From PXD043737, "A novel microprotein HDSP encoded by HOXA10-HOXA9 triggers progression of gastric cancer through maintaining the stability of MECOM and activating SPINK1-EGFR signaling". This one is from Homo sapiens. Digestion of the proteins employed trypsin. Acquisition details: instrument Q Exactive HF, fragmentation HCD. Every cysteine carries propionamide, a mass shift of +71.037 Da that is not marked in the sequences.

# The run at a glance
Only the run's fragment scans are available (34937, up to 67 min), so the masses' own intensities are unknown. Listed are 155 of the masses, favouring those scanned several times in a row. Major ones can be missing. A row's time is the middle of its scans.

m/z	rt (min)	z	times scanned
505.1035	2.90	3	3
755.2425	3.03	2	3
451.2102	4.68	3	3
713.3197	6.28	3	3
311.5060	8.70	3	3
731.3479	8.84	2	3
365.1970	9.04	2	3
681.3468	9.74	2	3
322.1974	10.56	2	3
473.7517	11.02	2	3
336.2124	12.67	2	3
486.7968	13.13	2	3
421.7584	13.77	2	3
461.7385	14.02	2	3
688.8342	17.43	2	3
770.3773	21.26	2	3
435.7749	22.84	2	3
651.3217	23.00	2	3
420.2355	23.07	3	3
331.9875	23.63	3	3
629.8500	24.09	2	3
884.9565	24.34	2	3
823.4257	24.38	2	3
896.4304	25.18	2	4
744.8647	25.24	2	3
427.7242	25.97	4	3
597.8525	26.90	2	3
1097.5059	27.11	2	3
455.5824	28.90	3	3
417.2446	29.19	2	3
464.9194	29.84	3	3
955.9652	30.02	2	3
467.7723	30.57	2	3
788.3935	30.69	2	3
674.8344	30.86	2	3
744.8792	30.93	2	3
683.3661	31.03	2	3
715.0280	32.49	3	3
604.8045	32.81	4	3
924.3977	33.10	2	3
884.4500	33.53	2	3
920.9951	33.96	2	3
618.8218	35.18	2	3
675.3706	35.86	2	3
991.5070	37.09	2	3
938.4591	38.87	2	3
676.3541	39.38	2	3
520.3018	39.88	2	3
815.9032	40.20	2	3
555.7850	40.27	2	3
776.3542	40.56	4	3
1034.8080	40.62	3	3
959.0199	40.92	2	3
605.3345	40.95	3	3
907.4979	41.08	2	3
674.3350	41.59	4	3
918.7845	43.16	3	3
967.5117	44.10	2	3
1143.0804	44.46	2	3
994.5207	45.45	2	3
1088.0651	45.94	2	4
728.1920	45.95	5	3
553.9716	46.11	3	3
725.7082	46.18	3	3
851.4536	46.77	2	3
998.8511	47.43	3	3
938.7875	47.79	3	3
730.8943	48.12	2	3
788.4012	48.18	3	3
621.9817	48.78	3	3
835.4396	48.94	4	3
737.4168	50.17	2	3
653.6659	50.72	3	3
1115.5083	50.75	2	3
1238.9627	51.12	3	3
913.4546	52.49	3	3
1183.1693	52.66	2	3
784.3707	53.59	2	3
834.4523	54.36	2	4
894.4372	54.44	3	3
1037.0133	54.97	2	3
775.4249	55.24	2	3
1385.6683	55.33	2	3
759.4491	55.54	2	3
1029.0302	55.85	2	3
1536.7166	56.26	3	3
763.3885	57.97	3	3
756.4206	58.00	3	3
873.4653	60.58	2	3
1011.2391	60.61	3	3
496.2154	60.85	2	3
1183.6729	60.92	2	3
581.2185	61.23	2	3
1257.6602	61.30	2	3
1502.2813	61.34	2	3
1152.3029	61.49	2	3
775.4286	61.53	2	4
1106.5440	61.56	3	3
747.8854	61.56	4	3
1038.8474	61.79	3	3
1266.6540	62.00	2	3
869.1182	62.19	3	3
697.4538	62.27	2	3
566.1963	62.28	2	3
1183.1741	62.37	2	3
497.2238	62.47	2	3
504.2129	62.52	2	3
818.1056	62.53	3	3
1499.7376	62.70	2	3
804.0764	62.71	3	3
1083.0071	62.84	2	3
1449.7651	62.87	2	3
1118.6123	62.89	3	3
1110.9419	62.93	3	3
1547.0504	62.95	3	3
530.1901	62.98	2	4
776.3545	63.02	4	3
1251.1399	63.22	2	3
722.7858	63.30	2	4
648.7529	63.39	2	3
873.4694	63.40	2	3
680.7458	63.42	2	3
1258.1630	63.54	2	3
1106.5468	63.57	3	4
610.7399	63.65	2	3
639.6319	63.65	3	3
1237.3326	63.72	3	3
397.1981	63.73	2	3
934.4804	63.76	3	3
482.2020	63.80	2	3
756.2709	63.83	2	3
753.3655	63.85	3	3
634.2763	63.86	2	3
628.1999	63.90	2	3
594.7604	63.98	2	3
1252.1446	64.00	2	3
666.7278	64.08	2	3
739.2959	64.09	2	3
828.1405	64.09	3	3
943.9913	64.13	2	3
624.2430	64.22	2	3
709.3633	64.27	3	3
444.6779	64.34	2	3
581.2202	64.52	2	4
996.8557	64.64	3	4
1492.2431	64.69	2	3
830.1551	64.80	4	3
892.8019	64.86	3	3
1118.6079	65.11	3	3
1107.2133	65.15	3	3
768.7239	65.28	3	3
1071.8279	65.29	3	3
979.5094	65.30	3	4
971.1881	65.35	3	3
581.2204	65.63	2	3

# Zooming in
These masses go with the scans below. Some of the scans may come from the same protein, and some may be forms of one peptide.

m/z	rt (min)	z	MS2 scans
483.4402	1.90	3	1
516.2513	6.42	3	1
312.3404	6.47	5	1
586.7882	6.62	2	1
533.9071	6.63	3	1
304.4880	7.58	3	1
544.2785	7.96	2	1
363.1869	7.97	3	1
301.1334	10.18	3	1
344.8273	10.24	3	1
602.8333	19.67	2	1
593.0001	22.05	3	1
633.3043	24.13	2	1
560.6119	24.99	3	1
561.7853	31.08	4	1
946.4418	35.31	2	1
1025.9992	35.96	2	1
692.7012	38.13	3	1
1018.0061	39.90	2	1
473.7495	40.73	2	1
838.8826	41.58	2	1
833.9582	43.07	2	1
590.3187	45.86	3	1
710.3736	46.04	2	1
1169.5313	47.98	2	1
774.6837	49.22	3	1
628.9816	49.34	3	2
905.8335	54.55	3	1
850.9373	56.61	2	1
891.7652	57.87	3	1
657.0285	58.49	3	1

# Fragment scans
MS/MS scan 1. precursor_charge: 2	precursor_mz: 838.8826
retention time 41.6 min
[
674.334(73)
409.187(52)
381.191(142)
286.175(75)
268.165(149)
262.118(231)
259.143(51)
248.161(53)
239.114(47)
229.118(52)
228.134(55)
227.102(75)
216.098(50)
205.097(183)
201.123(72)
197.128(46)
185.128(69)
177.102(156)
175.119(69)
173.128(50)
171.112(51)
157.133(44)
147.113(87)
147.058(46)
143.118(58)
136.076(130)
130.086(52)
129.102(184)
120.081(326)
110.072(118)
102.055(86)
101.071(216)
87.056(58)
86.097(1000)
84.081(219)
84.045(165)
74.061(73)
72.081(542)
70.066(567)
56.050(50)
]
Possible peptides:
* GFGFVCFSSPEEATK (99%)
Fragment matches:
70.066	imm P
72.081	imm V
74.061	imm T
84.045	imm E-18
84.081	imm K-17
102.055	imm E
120.081	imm F
129.102	y1-18
130.086	y1-17
147.113	y1
177.102	a2
205.097	b2
227.102	int PE
248.161	y2
262.118	b3
381.191	y7^2
409.187	b4
674.334	y6

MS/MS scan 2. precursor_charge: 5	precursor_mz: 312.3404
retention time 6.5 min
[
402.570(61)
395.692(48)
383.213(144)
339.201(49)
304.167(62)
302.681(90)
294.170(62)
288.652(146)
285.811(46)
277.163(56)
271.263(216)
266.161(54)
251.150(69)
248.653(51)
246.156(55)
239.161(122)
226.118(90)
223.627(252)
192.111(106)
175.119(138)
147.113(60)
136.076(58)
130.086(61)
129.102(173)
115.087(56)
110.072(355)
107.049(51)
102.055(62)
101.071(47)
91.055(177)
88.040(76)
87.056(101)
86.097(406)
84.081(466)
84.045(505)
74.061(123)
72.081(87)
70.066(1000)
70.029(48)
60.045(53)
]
Possible peptides:
* ENYSHHTQDDRR (90%)
Fragment matches:
60.045	imm S
74.061	imm T
84.045	imm E-18
87.056	imm N
88.040	imm D
101.071	imm Q
102.055	a1
110.072	imm H
136.076	imm Y
175.119	y1
223.627	y3^2
395.692	y6^2

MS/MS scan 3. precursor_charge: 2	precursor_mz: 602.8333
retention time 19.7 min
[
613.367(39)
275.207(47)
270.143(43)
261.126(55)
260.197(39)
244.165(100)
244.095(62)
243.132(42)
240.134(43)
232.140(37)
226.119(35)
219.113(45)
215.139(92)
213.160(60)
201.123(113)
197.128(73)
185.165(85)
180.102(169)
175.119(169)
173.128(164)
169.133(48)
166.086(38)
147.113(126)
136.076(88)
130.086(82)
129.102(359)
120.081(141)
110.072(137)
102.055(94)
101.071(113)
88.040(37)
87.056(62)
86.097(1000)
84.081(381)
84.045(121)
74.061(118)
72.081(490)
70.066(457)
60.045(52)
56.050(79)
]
Possible peptides: unidentified

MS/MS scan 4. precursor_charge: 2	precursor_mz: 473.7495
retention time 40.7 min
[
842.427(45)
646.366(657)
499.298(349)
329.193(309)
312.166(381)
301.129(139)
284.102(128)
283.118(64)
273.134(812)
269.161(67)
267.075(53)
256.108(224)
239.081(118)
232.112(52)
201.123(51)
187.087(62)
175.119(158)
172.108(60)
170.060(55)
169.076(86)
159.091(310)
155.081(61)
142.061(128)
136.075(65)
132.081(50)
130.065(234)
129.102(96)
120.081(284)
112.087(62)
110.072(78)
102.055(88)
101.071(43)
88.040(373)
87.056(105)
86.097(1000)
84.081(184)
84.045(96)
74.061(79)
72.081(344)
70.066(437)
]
Possible peptides: no peptide assigned

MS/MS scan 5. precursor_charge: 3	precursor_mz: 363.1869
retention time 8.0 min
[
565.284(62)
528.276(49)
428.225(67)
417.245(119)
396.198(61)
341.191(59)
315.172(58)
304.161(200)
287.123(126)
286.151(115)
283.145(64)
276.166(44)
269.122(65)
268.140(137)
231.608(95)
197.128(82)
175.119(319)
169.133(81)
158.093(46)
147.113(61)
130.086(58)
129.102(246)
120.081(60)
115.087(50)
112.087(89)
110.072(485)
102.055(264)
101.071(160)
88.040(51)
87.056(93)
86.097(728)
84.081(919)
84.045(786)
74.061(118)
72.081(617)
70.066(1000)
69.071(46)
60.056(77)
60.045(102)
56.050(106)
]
Possible peptides:
* ERQEQLER (95%)
Fragment matches:
84.045	imm E-18
86.097	imm L/I
101.071	imm Q
102.055	a1
112.087	imm R-17
158.093	y1-17
175.119	y1
268.140	b2-18
269.122	b2-17
286.151	b2
304.161	y2
396.198	b3-18
417.245	y3
528.276	y4-17

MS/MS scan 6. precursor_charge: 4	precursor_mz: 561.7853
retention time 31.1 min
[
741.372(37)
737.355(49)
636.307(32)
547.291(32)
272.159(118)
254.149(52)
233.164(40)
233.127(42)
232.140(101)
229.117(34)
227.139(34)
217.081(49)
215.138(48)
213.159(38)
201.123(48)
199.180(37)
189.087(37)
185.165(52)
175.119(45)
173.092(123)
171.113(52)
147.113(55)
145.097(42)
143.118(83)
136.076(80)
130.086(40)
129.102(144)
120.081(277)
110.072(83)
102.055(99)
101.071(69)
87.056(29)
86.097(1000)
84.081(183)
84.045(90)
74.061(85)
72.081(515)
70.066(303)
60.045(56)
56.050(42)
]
Possible peptides: unknown

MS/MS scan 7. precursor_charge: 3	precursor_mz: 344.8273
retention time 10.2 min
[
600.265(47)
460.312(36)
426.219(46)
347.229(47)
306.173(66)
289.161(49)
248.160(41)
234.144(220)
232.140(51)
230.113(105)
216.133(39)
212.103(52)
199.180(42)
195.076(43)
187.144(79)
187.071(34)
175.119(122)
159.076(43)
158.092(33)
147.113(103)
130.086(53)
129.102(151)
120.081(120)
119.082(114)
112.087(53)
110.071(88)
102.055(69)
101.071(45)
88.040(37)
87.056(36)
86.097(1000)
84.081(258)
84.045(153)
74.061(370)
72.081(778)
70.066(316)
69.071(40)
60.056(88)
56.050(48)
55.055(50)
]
Possible peptides:
* VGEFCHNR (99%)
Fragment matches:
72.081	imm V
84.045	imm E-18
87.056	imm N
102.055	imm E
110.071	imm H
112.087	imm R-17
120.081	imm F
129.102	a2
158.092	y1-17
175.119	y1
289.161	y2
426.219	y3
600.265	y4

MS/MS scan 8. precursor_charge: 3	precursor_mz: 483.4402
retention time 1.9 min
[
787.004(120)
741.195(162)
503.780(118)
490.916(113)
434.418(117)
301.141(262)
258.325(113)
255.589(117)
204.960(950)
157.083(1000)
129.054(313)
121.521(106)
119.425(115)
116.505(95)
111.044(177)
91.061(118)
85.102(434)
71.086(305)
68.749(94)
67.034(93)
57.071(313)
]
Possible peptides: unassigned

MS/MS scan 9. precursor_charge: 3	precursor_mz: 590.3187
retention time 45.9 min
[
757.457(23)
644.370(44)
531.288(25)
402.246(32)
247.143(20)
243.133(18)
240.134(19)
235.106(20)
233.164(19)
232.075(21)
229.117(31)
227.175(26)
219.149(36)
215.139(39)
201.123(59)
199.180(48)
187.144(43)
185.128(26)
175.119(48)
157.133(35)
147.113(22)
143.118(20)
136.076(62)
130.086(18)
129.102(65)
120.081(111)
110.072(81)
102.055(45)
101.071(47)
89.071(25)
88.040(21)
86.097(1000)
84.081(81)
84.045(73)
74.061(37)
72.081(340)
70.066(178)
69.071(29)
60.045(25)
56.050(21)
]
Possible peptides:
* NLEEERQILLQQQK (90%)
Fragment matches:
74.061	y1^2
84.045	imm E-18
84.081	imm K-17
86.097	imm L/I
101.071	imm Q
102.055	imm E
129.102	y1-18
130.086	y1-17
147.113	y1
531.288	y4
644.370	y5
757.457	y6

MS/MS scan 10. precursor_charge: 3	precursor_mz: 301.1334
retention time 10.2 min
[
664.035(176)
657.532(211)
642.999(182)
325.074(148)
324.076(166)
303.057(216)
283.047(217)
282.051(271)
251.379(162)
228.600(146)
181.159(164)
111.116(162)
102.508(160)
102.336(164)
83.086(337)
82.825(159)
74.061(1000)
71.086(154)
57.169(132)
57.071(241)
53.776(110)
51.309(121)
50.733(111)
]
Possible peptides: no reliable match

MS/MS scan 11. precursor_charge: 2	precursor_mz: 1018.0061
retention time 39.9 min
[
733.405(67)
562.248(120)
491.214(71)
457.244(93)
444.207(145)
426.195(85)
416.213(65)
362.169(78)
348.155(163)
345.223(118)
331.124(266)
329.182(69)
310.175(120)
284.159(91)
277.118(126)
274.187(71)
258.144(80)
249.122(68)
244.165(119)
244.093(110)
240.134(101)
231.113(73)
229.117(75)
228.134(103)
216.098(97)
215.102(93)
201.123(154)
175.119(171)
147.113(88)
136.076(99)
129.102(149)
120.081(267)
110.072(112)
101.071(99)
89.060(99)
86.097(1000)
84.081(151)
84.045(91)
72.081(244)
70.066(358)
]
Possible peptides:
* ISGADINSICQESGMLAVR (90%)
Fragment matches:
72.081	imm V
84.045	imm E-18
86.097	imm L/I
101.071	imm Q
175.119	y1
201.123	b2
216.098	int SGA
228.134	int IN
229.117	int DI
240.134	b3-18
244.093	int GAD
258.144	b3
274.187	y2
329.182	b4
331.124	int SGAD
345.223	y3
416.213	a5
426.195	b5-18
444.207	b5
733.405	y7

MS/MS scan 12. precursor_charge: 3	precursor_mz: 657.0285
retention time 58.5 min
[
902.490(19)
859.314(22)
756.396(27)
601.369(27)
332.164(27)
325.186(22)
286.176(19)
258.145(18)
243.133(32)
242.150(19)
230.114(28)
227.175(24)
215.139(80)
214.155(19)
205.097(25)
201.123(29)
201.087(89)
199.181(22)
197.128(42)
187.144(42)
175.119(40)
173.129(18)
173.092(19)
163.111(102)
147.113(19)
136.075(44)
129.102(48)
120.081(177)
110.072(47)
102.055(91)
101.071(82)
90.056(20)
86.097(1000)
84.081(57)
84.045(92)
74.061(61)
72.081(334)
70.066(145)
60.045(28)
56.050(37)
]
Possible peptides:
* LTQLAM[+15.9949]LLAEISSVAHQK (60%)
Fragment matches:
60.045	imm S
72.081	imm V
74.061	y1^2
84.045	imm E-18
84.081	imm K-17
86.097	imm L/I
101.071	imm Q
102.055	imm E
110.072	imm H
129.102	y1-18
147.113	y1
173.092	int AE-28
173.129	int IS-28
187.144	a2
197.128	b2-18
199.181	int LL-28
201.087	int AE
201.123	int IS
214.155	int QL-28
215.139	b2
227.175	int LL
230.114	int TQ
242.150	int QL
243.133	int EI
258.145	y2-17
325.186	b3-18
332.164	int LAM[+15.9949]
756.396	y7

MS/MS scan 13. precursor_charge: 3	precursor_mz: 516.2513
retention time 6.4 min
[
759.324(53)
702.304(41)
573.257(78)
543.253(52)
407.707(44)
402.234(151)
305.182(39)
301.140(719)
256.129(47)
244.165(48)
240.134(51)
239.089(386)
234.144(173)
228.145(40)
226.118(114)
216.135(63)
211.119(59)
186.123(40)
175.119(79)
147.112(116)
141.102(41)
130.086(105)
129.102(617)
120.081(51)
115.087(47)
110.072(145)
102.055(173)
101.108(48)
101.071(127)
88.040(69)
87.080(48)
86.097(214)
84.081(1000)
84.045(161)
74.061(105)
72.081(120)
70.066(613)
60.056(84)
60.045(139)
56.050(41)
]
Possible peptides: no peptide assigned

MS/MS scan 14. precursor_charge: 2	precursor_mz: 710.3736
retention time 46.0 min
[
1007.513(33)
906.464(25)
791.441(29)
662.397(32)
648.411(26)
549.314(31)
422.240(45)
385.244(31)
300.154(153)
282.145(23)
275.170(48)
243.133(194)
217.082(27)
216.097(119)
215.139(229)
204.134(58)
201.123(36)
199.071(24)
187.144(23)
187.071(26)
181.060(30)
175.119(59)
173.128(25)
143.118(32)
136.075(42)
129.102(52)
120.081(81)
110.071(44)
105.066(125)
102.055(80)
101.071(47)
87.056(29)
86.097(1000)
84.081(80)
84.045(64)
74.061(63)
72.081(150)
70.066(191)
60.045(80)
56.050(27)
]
Possible peptides:
* LEGLTDEINFLR (99%)
Fragment matches:
74.061	imm T
84.045	imm E-18
86.097	imm L/I
87.056	imm N
102.055	imm E
120.081	imm F
175.119	y1
187.071	int EG
199.071	int TD-18
215.139	a2
217.082	int TD
243.133	b2
282.145	b3-18
300.154	b3
549.314	y4
662.397	y5
791.441	y6
906.464	y7
1007.513	y8

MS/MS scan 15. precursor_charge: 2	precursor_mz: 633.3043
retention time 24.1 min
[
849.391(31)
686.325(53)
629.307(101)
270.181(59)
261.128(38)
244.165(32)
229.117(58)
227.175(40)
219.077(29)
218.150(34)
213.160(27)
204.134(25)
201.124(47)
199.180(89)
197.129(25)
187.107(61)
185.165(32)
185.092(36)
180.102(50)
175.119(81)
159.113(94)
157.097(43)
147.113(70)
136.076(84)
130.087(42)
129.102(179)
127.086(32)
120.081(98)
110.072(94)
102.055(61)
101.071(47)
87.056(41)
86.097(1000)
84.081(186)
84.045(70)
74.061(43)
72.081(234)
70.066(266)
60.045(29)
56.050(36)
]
Possible peptides:
* GVLM[+15.9949]YGPPGCGK (99%)
Fragment matches:
70.066	imm P
72.081	imm V
84.081	imm K-17
86.097	imm L/I
129.102	a2
130.087	y1-17
136.076	imm Y
147.113	y1
157.097	b2
185.165	int VL-28
187.107	y2-17
204.134	y2
213.160	int VL
261.128	int LM[+15.9949]
270.181	b3
629.307	y6
686.325	y7
849.391	y8

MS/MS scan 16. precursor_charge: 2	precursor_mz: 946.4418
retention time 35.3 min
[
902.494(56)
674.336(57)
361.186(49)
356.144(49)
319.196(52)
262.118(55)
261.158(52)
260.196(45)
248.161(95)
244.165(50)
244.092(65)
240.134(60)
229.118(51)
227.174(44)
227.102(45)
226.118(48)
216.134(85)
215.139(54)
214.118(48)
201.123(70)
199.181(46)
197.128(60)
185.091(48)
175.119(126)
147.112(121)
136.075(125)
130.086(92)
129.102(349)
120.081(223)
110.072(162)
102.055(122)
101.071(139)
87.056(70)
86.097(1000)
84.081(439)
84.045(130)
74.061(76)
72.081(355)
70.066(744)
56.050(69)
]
Compared with scan 1, the neutral mass is about 215.12 Da heavier. The peaks in common include scan 1's y1, y2 and y6.
Possible peptides:
* SKGFGFVCFSSPEEATK (90%)
Fragment matches:
70.066	imm P
72.081	imm V
74.061	imm T
84.045	imm E-18
84.081	imm K-17
102.055	imm E
120.081	imm F
129.102	y1-18
130.086	y1-17
147.112	y1
216.134	b2
248.161	y2
262.118	int GFG
319.196	y3
356.144	int PEE
674.336	y6

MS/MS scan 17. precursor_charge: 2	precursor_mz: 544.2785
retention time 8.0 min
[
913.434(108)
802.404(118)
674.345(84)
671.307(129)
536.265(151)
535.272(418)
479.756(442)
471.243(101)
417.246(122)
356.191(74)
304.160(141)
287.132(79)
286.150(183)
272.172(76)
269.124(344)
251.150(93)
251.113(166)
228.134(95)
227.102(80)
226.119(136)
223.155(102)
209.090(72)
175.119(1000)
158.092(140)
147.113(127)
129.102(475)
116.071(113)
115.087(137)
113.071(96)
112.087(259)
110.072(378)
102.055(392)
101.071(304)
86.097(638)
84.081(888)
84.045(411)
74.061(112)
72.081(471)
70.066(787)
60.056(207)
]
The same neutral mass as scan 5, at another charge and at about the same time. Recurring here: that scan's b2, y1, y2 and y3.
Possible peptides:
* ERQEQLER (99%)
Fragment matches:
84.045	imm E-18
86.097	imm L/I
101.071	imm Q
102.055	a1
112.087	imm R-17
158.092	y1-17
175.119	y1
269.124	b2-17
286.150	b2
287.132	y2-17
304.160	y2
417.246	y3
471.243	y7-17^2
479.756	y7^2
535.272	parent-18^2
671.307	b5
674.345	y5
802.404	y6
913.434	b7

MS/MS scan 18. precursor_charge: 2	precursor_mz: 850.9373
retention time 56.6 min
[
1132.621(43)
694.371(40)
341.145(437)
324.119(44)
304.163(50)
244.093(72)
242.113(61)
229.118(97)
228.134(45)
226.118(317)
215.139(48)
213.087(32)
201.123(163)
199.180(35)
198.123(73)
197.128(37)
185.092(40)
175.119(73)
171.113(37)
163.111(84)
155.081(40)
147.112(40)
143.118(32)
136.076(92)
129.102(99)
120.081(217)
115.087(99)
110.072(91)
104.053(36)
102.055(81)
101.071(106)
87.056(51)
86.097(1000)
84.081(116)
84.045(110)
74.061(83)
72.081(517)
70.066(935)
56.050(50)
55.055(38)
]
Possible peptides:
* DLPQDPVELAMFGLR (90%)
Fragment matches:
70.066	imm P
72.081	imm V
84.045	imm E-18
86.097	imm L/I
101.071	imm Q
102.055	imm E
104.053	imm M
120.081	imm F
143.118	int GL-28
171.113	int GL
175.119	y1
185.092	int DP-28
197.128	int PV
198.123	int PQ-28
201.123	a2
213.087	int DP
226.118	int PQ
229.118	b2
244.093	int QD
341.145	int PQD
694.371	y6
1132.621	y10

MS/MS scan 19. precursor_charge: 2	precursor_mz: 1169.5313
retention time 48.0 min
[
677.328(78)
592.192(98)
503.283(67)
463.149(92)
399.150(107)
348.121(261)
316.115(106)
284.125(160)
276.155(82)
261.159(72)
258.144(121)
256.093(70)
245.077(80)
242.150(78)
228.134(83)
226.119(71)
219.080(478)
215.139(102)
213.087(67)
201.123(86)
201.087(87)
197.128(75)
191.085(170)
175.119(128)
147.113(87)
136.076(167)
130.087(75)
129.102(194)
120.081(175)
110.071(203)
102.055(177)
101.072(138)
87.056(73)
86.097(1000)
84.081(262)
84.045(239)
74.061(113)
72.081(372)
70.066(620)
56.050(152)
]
Possible peptides:
* M[+15.9949]AEDEAETIGNLIEECGGLEK (90%)
Fragment matches:
74.061	imm T
84.045	imm E-18
84.081	imm K-17
86.097	imm L/I
87.056	imm N
102.055	imm E
129.102	y1-18
130.087	y1-17
147.113	y1
191.085	a2
219.080	b2
228.134	int GGL
258.144	y2-18
276.155	y2
284.125	b3-64
316.115	int AED
348.121	b3
399.150	b4-64
463.149	b4
503.283	y5
592.192	b5
677.328	y6

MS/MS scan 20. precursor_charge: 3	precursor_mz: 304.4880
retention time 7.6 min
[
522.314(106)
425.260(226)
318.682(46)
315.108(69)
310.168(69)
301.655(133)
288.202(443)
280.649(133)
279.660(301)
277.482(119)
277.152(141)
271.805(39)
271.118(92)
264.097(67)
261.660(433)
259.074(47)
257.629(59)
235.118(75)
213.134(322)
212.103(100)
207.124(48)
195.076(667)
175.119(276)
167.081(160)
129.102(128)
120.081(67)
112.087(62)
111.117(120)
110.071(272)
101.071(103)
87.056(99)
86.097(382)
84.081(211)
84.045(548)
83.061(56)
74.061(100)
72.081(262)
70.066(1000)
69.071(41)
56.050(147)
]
Possible peptides:
* QM[+15.9949]NPHIR (99%)
Fragment matches:
70.066	imm P
84.045	imm Q-17
86.097	imm L/I
87.056	imm N
101.071	a1
110.071	imm H
112.087	imm R-17
175.119	y1
207.124	int PH-28
212.103	b2-64
213.134	y3^2
235.118	int PH
259.074	b2-17
261.660	y4^2
288.202	y2
310.168	y5-17^2
318.682	y5^2
425.260	y3
522.314	y4

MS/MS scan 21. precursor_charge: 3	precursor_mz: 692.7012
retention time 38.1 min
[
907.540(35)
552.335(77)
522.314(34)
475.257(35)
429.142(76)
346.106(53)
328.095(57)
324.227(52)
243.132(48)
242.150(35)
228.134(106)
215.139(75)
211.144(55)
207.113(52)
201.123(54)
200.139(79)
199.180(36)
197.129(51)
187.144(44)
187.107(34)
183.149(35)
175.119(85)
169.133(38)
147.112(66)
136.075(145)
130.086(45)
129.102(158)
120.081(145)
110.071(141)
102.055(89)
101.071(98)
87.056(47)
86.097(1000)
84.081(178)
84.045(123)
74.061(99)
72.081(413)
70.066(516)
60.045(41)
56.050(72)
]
Possible peptides:
* [-17.0265]-QSM[+15.9949]TLNLADPVGSLKPHLR (90%)
Fragment matches:
60.045	imm S
70.066	imm P
72.081	imm V
74.061	imm T
84.045	a1
84.081	imm K-17
86.097	imm L/I
87.056	imm N
101.071	imm Q
110.071	imm H
169.133	int PV-28
175.119	y1
187.144	int TL-28
197.129	int PV
200.139	int LN-28
201.123	int SL
215.139	int TL
228.134	int LN
328.095	b3-18
346.106	b3
429.142	b4-18
522.314	y4
552.335	y10^2
907.540	y8

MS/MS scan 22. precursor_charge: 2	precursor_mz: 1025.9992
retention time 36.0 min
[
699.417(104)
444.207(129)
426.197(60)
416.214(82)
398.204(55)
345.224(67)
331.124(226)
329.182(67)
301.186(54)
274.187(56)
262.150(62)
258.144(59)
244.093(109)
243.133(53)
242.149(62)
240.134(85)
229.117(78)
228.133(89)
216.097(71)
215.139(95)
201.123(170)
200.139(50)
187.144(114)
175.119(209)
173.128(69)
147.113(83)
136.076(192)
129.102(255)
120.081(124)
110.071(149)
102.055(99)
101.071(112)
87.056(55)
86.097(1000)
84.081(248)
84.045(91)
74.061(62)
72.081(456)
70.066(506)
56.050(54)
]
Against scan 11, this peptide measures about 15.99 Da heavier. Recurring here: scan 11's b2, b3, b4, b5, y1, y2 and y3.
Possible peptides:
* ISGADINSICQESGM[+15.9949]LAVR (90%)
Fragment matches:
72.081	imm V
84.045	imm E-18
86.097	imm L/I
87.056	imm N
101.071	imm Q
102.055	imm E
173.128	a2
175.119	y1
200.139	int IN-28
201.123	b2
216.097	int SGA
228.133	int IN
229.117	int DI
240.134	b3-18
244.093	int GAD
258.144	b3
274.187	y2
301.186	a4
329.182	b4
331.124	int SGAD
345.224	y3
416.214	a5
426.197	b5-18
444.207	b5

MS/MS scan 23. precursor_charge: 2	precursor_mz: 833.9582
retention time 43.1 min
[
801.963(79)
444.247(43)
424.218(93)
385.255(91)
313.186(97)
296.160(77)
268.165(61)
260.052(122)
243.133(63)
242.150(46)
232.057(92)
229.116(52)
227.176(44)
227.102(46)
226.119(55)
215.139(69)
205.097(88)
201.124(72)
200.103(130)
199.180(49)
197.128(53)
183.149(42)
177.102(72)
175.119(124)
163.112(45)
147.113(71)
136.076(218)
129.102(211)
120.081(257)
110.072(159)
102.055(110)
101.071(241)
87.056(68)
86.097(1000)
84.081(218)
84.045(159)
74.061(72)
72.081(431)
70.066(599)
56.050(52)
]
Possible peptides:
* [-17.0265]-QLAQIKEM[+15.9949]VELPLR (90%)
Fragment matches:
70.066	imm P
72.081	imm V
84.045	a1
84.081	imm K-17
86.097	imm L/I
101.071	imm Q
102.055	imm E
175.119	y1
197.128	a2
200.103	int AQ
201.124	int VE-28
215.139	int EL-28
229.116	int VE
242.150	int QI
243.133	int EL
268.165	a3
296.160	b3
313.186	int LAQ
385.255	y3
424.218	b4
801.963	parent-64^2

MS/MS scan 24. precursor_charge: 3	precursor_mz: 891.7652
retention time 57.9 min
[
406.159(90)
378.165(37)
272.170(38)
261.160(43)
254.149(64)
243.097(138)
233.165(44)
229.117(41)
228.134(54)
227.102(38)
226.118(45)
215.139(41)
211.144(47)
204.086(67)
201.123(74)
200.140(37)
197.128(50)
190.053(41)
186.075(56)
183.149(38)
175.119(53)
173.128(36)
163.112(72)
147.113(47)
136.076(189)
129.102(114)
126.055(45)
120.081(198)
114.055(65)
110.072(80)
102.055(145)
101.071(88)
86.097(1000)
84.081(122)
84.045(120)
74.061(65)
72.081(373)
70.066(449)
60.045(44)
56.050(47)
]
Possible peptides:
* [+42.0106]-AEYLASIFGTEKDKVNCSFYFK (60%)
Fragment matches:
60.045	imm S
72.081	imm V
74.061	y1^2
84.045	imm E-18
84.081	imm K-17
86.097	imm L/I
102.055	imm E
114.055	b1
120.081	imm F
129.102	y1-18
136.076	imm Y
147.113	y1
173.128	int SI-28
201.123	int SI
233.165	int IF-28
243.097	b2
261.160	int IF
378.165	a3
406.159	b3

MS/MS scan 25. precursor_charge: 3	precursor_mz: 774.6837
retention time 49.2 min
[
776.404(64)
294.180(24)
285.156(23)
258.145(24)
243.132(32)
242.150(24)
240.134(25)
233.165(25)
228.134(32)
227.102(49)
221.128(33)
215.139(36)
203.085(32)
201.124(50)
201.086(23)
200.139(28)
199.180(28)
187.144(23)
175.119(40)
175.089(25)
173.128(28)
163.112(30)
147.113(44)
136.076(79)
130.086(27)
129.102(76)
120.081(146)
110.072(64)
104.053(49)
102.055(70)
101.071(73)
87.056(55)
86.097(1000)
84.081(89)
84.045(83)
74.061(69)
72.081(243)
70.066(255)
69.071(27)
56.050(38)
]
Possible peptides:
* MAEDEAETIGNLIEECGGLEK (60%)
Fragment matches:
74.061	y1^2
84.045	imm E-18
84.081	imm K-17
86.097	imm L/I
87.056	imm N
102.055	imm E
104.053	imm M
129.102	y1-18
130.086	y1-17
147.113	y1
175.089	a2
203.085	b2
228.134	int GGL
258.145	y2-18
285.156	int IGN

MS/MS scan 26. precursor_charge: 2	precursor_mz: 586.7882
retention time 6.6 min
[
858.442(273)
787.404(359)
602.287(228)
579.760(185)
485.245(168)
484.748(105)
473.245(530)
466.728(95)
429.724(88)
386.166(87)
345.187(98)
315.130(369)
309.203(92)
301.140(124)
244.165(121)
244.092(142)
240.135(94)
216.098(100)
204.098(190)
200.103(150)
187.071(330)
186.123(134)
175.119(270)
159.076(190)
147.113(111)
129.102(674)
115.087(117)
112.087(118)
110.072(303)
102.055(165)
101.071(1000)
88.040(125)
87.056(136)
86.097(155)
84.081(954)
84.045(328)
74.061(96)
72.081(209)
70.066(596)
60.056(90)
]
Possible peptides:
* DAQAGKEPGGSR (99%)
Fragment matches:
70.066	imm P
84.045	imm E-18
84.081	imm K-17
88.040	a1
101.071	imm Q
102.055	imm E
112.087	imm R-17
159.076	a2
175.119	y1
187.071	b2
315.130	b3
386.166	b4
429.724	y9^2
473.245	y5
484.748	y10-18^2
485.245	y10-17^2
602.287	y6
787.404	y8
858.442	y9

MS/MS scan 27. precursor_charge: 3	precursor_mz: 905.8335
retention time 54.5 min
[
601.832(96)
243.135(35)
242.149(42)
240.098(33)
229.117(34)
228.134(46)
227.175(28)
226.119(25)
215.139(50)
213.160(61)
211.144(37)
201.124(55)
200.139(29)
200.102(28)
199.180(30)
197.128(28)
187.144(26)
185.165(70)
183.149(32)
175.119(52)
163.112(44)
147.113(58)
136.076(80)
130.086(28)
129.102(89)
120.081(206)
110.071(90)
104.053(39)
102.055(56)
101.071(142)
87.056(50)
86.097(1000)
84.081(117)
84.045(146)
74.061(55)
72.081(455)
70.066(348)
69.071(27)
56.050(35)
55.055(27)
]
Possible peptides:
* KDQVAYLIQQNVIPPFCNLLTVK (45%)
Fragment matches:
70.066	imm P
72.081	imm V
74.061	y1^2
84.045	imm Q-17
84.081	imm K-17
86.097	imm L/I
87.056	imm N
101.071	imm Q
120.081	imm F
129.102	y1-18
130.086	y1-17
136.076	imm Y
147.113	y1
183.149	int IP-28
185.165	int VI-28
187.144	int LT-28
197.128	int LT-18
199.180	int LI-28
200.139	int QV-28
201.124	int TV
211.144	int IP
213.160	int VI
215.139	int LT
226.119	b2-18
227.175	int LI
228.134	int QV
242.149	int IQ
601.832	y10^2

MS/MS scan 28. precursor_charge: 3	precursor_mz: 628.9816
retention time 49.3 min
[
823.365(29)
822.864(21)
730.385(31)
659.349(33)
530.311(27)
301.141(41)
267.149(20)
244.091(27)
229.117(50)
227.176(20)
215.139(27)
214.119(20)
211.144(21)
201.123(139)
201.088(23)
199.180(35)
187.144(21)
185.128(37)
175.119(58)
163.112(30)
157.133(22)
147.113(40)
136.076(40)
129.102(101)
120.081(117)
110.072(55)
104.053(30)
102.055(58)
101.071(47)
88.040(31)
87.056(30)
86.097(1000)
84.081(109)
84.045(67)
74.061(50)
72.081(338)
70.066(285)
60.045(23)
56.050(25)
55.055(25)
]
Possible peptides:
* NEEDAAELVALAQ[+0.9840]AVNAR (40%)
Fragment matches:
72.081	imm V
84.045	imm E-18
86.097	imm L/I
87.056	a1
88.040	imm D
102.055	imm E
157.133	int AL-28
175.119	y1
185.128	int AL
201.088	int AE
214.119	int VN
244.091	b2
530.311	y5
659.349	y6
730.385	y7

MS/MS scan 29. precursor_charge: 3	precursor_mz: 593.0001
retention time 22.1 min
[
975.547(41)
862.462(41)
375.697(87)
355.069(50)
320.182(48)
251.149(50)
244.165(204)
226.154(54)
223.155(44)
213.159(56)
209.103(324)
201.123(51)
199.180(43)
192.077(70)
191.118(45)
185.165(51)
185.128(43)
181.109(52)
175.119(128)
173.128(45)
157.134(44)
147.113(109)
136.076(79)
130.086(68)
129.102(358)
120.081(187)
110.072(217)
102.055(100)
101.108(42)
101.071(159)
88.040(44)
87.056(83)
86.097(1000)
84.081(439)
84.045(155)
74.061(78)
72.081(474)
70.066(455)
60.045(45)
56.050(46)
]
Possible peptides:
* KIQDHQVVINCAIPK (60%)
Fragment matches:
70.066	imm P
72.081	imm V
74.061	y1^2
84.045	imm Q-17
84.081	imm K-17
86.097	imm L/I
87.056	imm N
88.040	imm D
101.071	imm Q
101.108	a1
110.072	imm H
129.102	y1-18
130.086	y1-17
147.113	y1
157.134	int AI-28
185.128	int AI
185.165	int VI-28
213.159	int VI
226.154	y2-18
244.165	y2
375.697	b6^2

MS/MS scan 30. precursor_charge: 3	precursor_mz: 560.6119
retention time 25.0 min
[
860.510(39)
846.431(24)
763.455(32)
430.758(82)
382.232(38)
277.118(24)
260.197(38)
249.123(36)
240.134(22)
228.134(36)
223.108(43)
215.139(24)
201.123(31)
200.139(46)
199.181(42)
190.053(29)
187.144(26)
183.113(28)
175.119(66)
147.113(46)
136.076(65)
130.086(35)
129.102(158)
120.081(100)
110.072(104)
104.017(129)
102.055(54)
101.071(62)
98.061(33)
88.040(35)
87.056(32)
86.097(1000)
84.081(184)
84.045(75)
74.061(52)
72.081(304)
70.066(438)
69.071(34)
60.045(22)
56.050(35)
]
Possible peptides:
* CSDSDGLAPPQHLIR (60%)
Fragment matches:
60.045	imm S
70.066	imm P
84.045	imm Q-17
86.097	imm L/I
88.040	imm D
101.071	imm Q
110.072	imm H
175.119	y1
382.232	y6^2
430.758	y7^2
763.455	y6
860.510	y7

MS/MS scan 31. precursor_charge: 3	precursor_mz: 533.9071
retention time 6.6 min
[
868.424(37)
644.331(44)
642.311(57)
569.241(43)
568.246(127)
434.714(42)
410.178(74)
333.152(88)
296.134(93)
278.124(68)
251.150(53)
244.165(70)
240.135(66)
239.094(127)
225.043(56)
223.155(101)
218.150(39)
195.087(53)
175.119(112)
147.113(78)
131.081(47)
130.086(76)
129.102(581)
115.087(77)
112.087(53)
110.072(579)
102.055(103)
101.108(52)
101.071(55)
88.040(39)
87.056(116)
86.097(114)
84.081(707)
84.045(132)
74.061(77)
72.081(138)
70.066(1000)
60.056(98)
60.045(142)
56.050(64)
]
Possible peptides:
* SAHGTNPASAHM[+15.9949]AGM[+15.9949]K (90%)
Fragment matches:
60.045	a1
70.066	imm P
74.061	y1^2
84.081	imm K-17
87.056	imm N
101.108	imm K
110.072	imm H
129.102	y1-18
130.086	y1-17
131.081	a2
147.113	y1
195.087	int HG
278.124	b3-18
296.134	b3
333.152	b7^2
410.178	int HGTN
568.246	b6
569.241	y5

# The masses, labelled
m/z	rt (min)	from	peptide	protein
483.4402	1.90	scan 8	unlabelled	-
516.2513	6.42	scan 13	unlabelled	-
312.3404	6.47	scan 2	ENYSHHTQDDRR	TAF15
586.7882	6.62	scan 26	DAQAGKEPGGSR	TP53
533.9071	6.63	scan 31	SAHGTNPASAHM[+15.9949]AGM[+15.9949]K	GLDC
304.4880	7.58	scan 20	QM[+15.9949]NPHIR	UBA1
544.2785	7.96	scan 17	ERQEQLER	ENAH
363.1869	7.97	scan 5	ERQEQLER	ENAH
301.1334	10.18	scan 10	unlabelled	-
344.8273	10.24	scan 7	VGEFCHNR	UBA1
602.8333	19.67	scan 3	unlabelled	-
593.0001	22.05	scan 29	KIQDHQVVINCAIPK (uncertain)	ENAH, if the peptide is right
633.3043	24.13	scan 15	GVLM[+15.9949]YGPPGCGK	PSMC4
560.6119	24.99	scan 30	CSDSDGLAPPQHLIR (uncertain)	TP53, if the peptide is right
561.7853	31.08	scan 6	unlabelled	-
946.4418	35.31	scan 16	SKGFGFVCFSSPEEATK	PABPC1 (or a close relative)
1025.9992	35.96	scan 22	ISGADINSICQESGM[+15.9949]LAVR	PSMC4
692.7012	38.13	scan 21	[-17.0265]-QSM[+15.9949]TLNLADPVGSLKPHLR	JUN
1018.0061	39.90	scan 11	ISGADINSICQESGMLAVR	PSMC4
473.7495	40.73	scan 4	unlabelled	-
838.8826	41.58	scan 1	GFGFVCFSSPEEATK	PABPC1 (or a close relative)
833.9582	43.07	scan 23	[-17.0265]-QLAQIKEM[+15.9949]VELPLR	VCP
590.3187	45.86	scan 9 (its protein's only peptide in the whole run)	NLEEERQILLQQQK	CEP126 (rests on one peptide)
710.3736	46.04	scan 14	LEGLTDEINFLR	KRT8 (or a close relative)
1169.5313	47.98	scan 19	M[+15.9949]AEDEAETIGNLIEECGGLEK	KPNA4
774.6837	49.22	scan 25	MAEDEAETIGNLIEECGGLEK (uncertain)	KPNA4, if the peptide is right
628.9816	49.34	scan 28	NEEDAAELVALAQ[+0.9840]AVNAR (only a guess)	UBA1, if the peptide is right
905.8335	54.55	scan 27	KDQVAYLIQQNVIPPFCNLLTVK (only a guess)	KPNA4, if the peptide is right
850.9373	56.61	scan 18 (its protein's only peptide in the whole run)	DLPQDPVELAMFGLR	ECSIT (rests on one peptide)
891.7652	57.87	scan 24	[+42.0106]-AEYLASIFGTEKDKVNCSFYFK (uncertain)	U2AF1 (or a close relative), if the peptide is right
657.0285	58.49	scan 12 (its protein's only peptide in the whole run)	LTQLAM[+15.9949]LLAEISSVAHQK (uncertain)	ANGEL2, if the peptide is right (rests on one peptide)

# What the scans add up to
- Scans 1 and 16: 2 peptides of Polyadenylate-binding protein 1 (PABPC1, P11940). These scans cover residues 332-348 of its 636 residues. Each could also come from a close relative.
- Scans 7 and 20: 2 peptides of Ubiquitin-like modifier-activating enzyme 1 (UBA1, P22314). These scans cover residues 175-182 and 538-544 of its 1058 residues. Scan 28 may belong here too.
- Scans 11, 15 and 22: 2 peptides of 26S proteasome regulatory subunit 6B (PSMC4, P43686). These scans cover residues 201-212 and 370-388 of its 418 residues.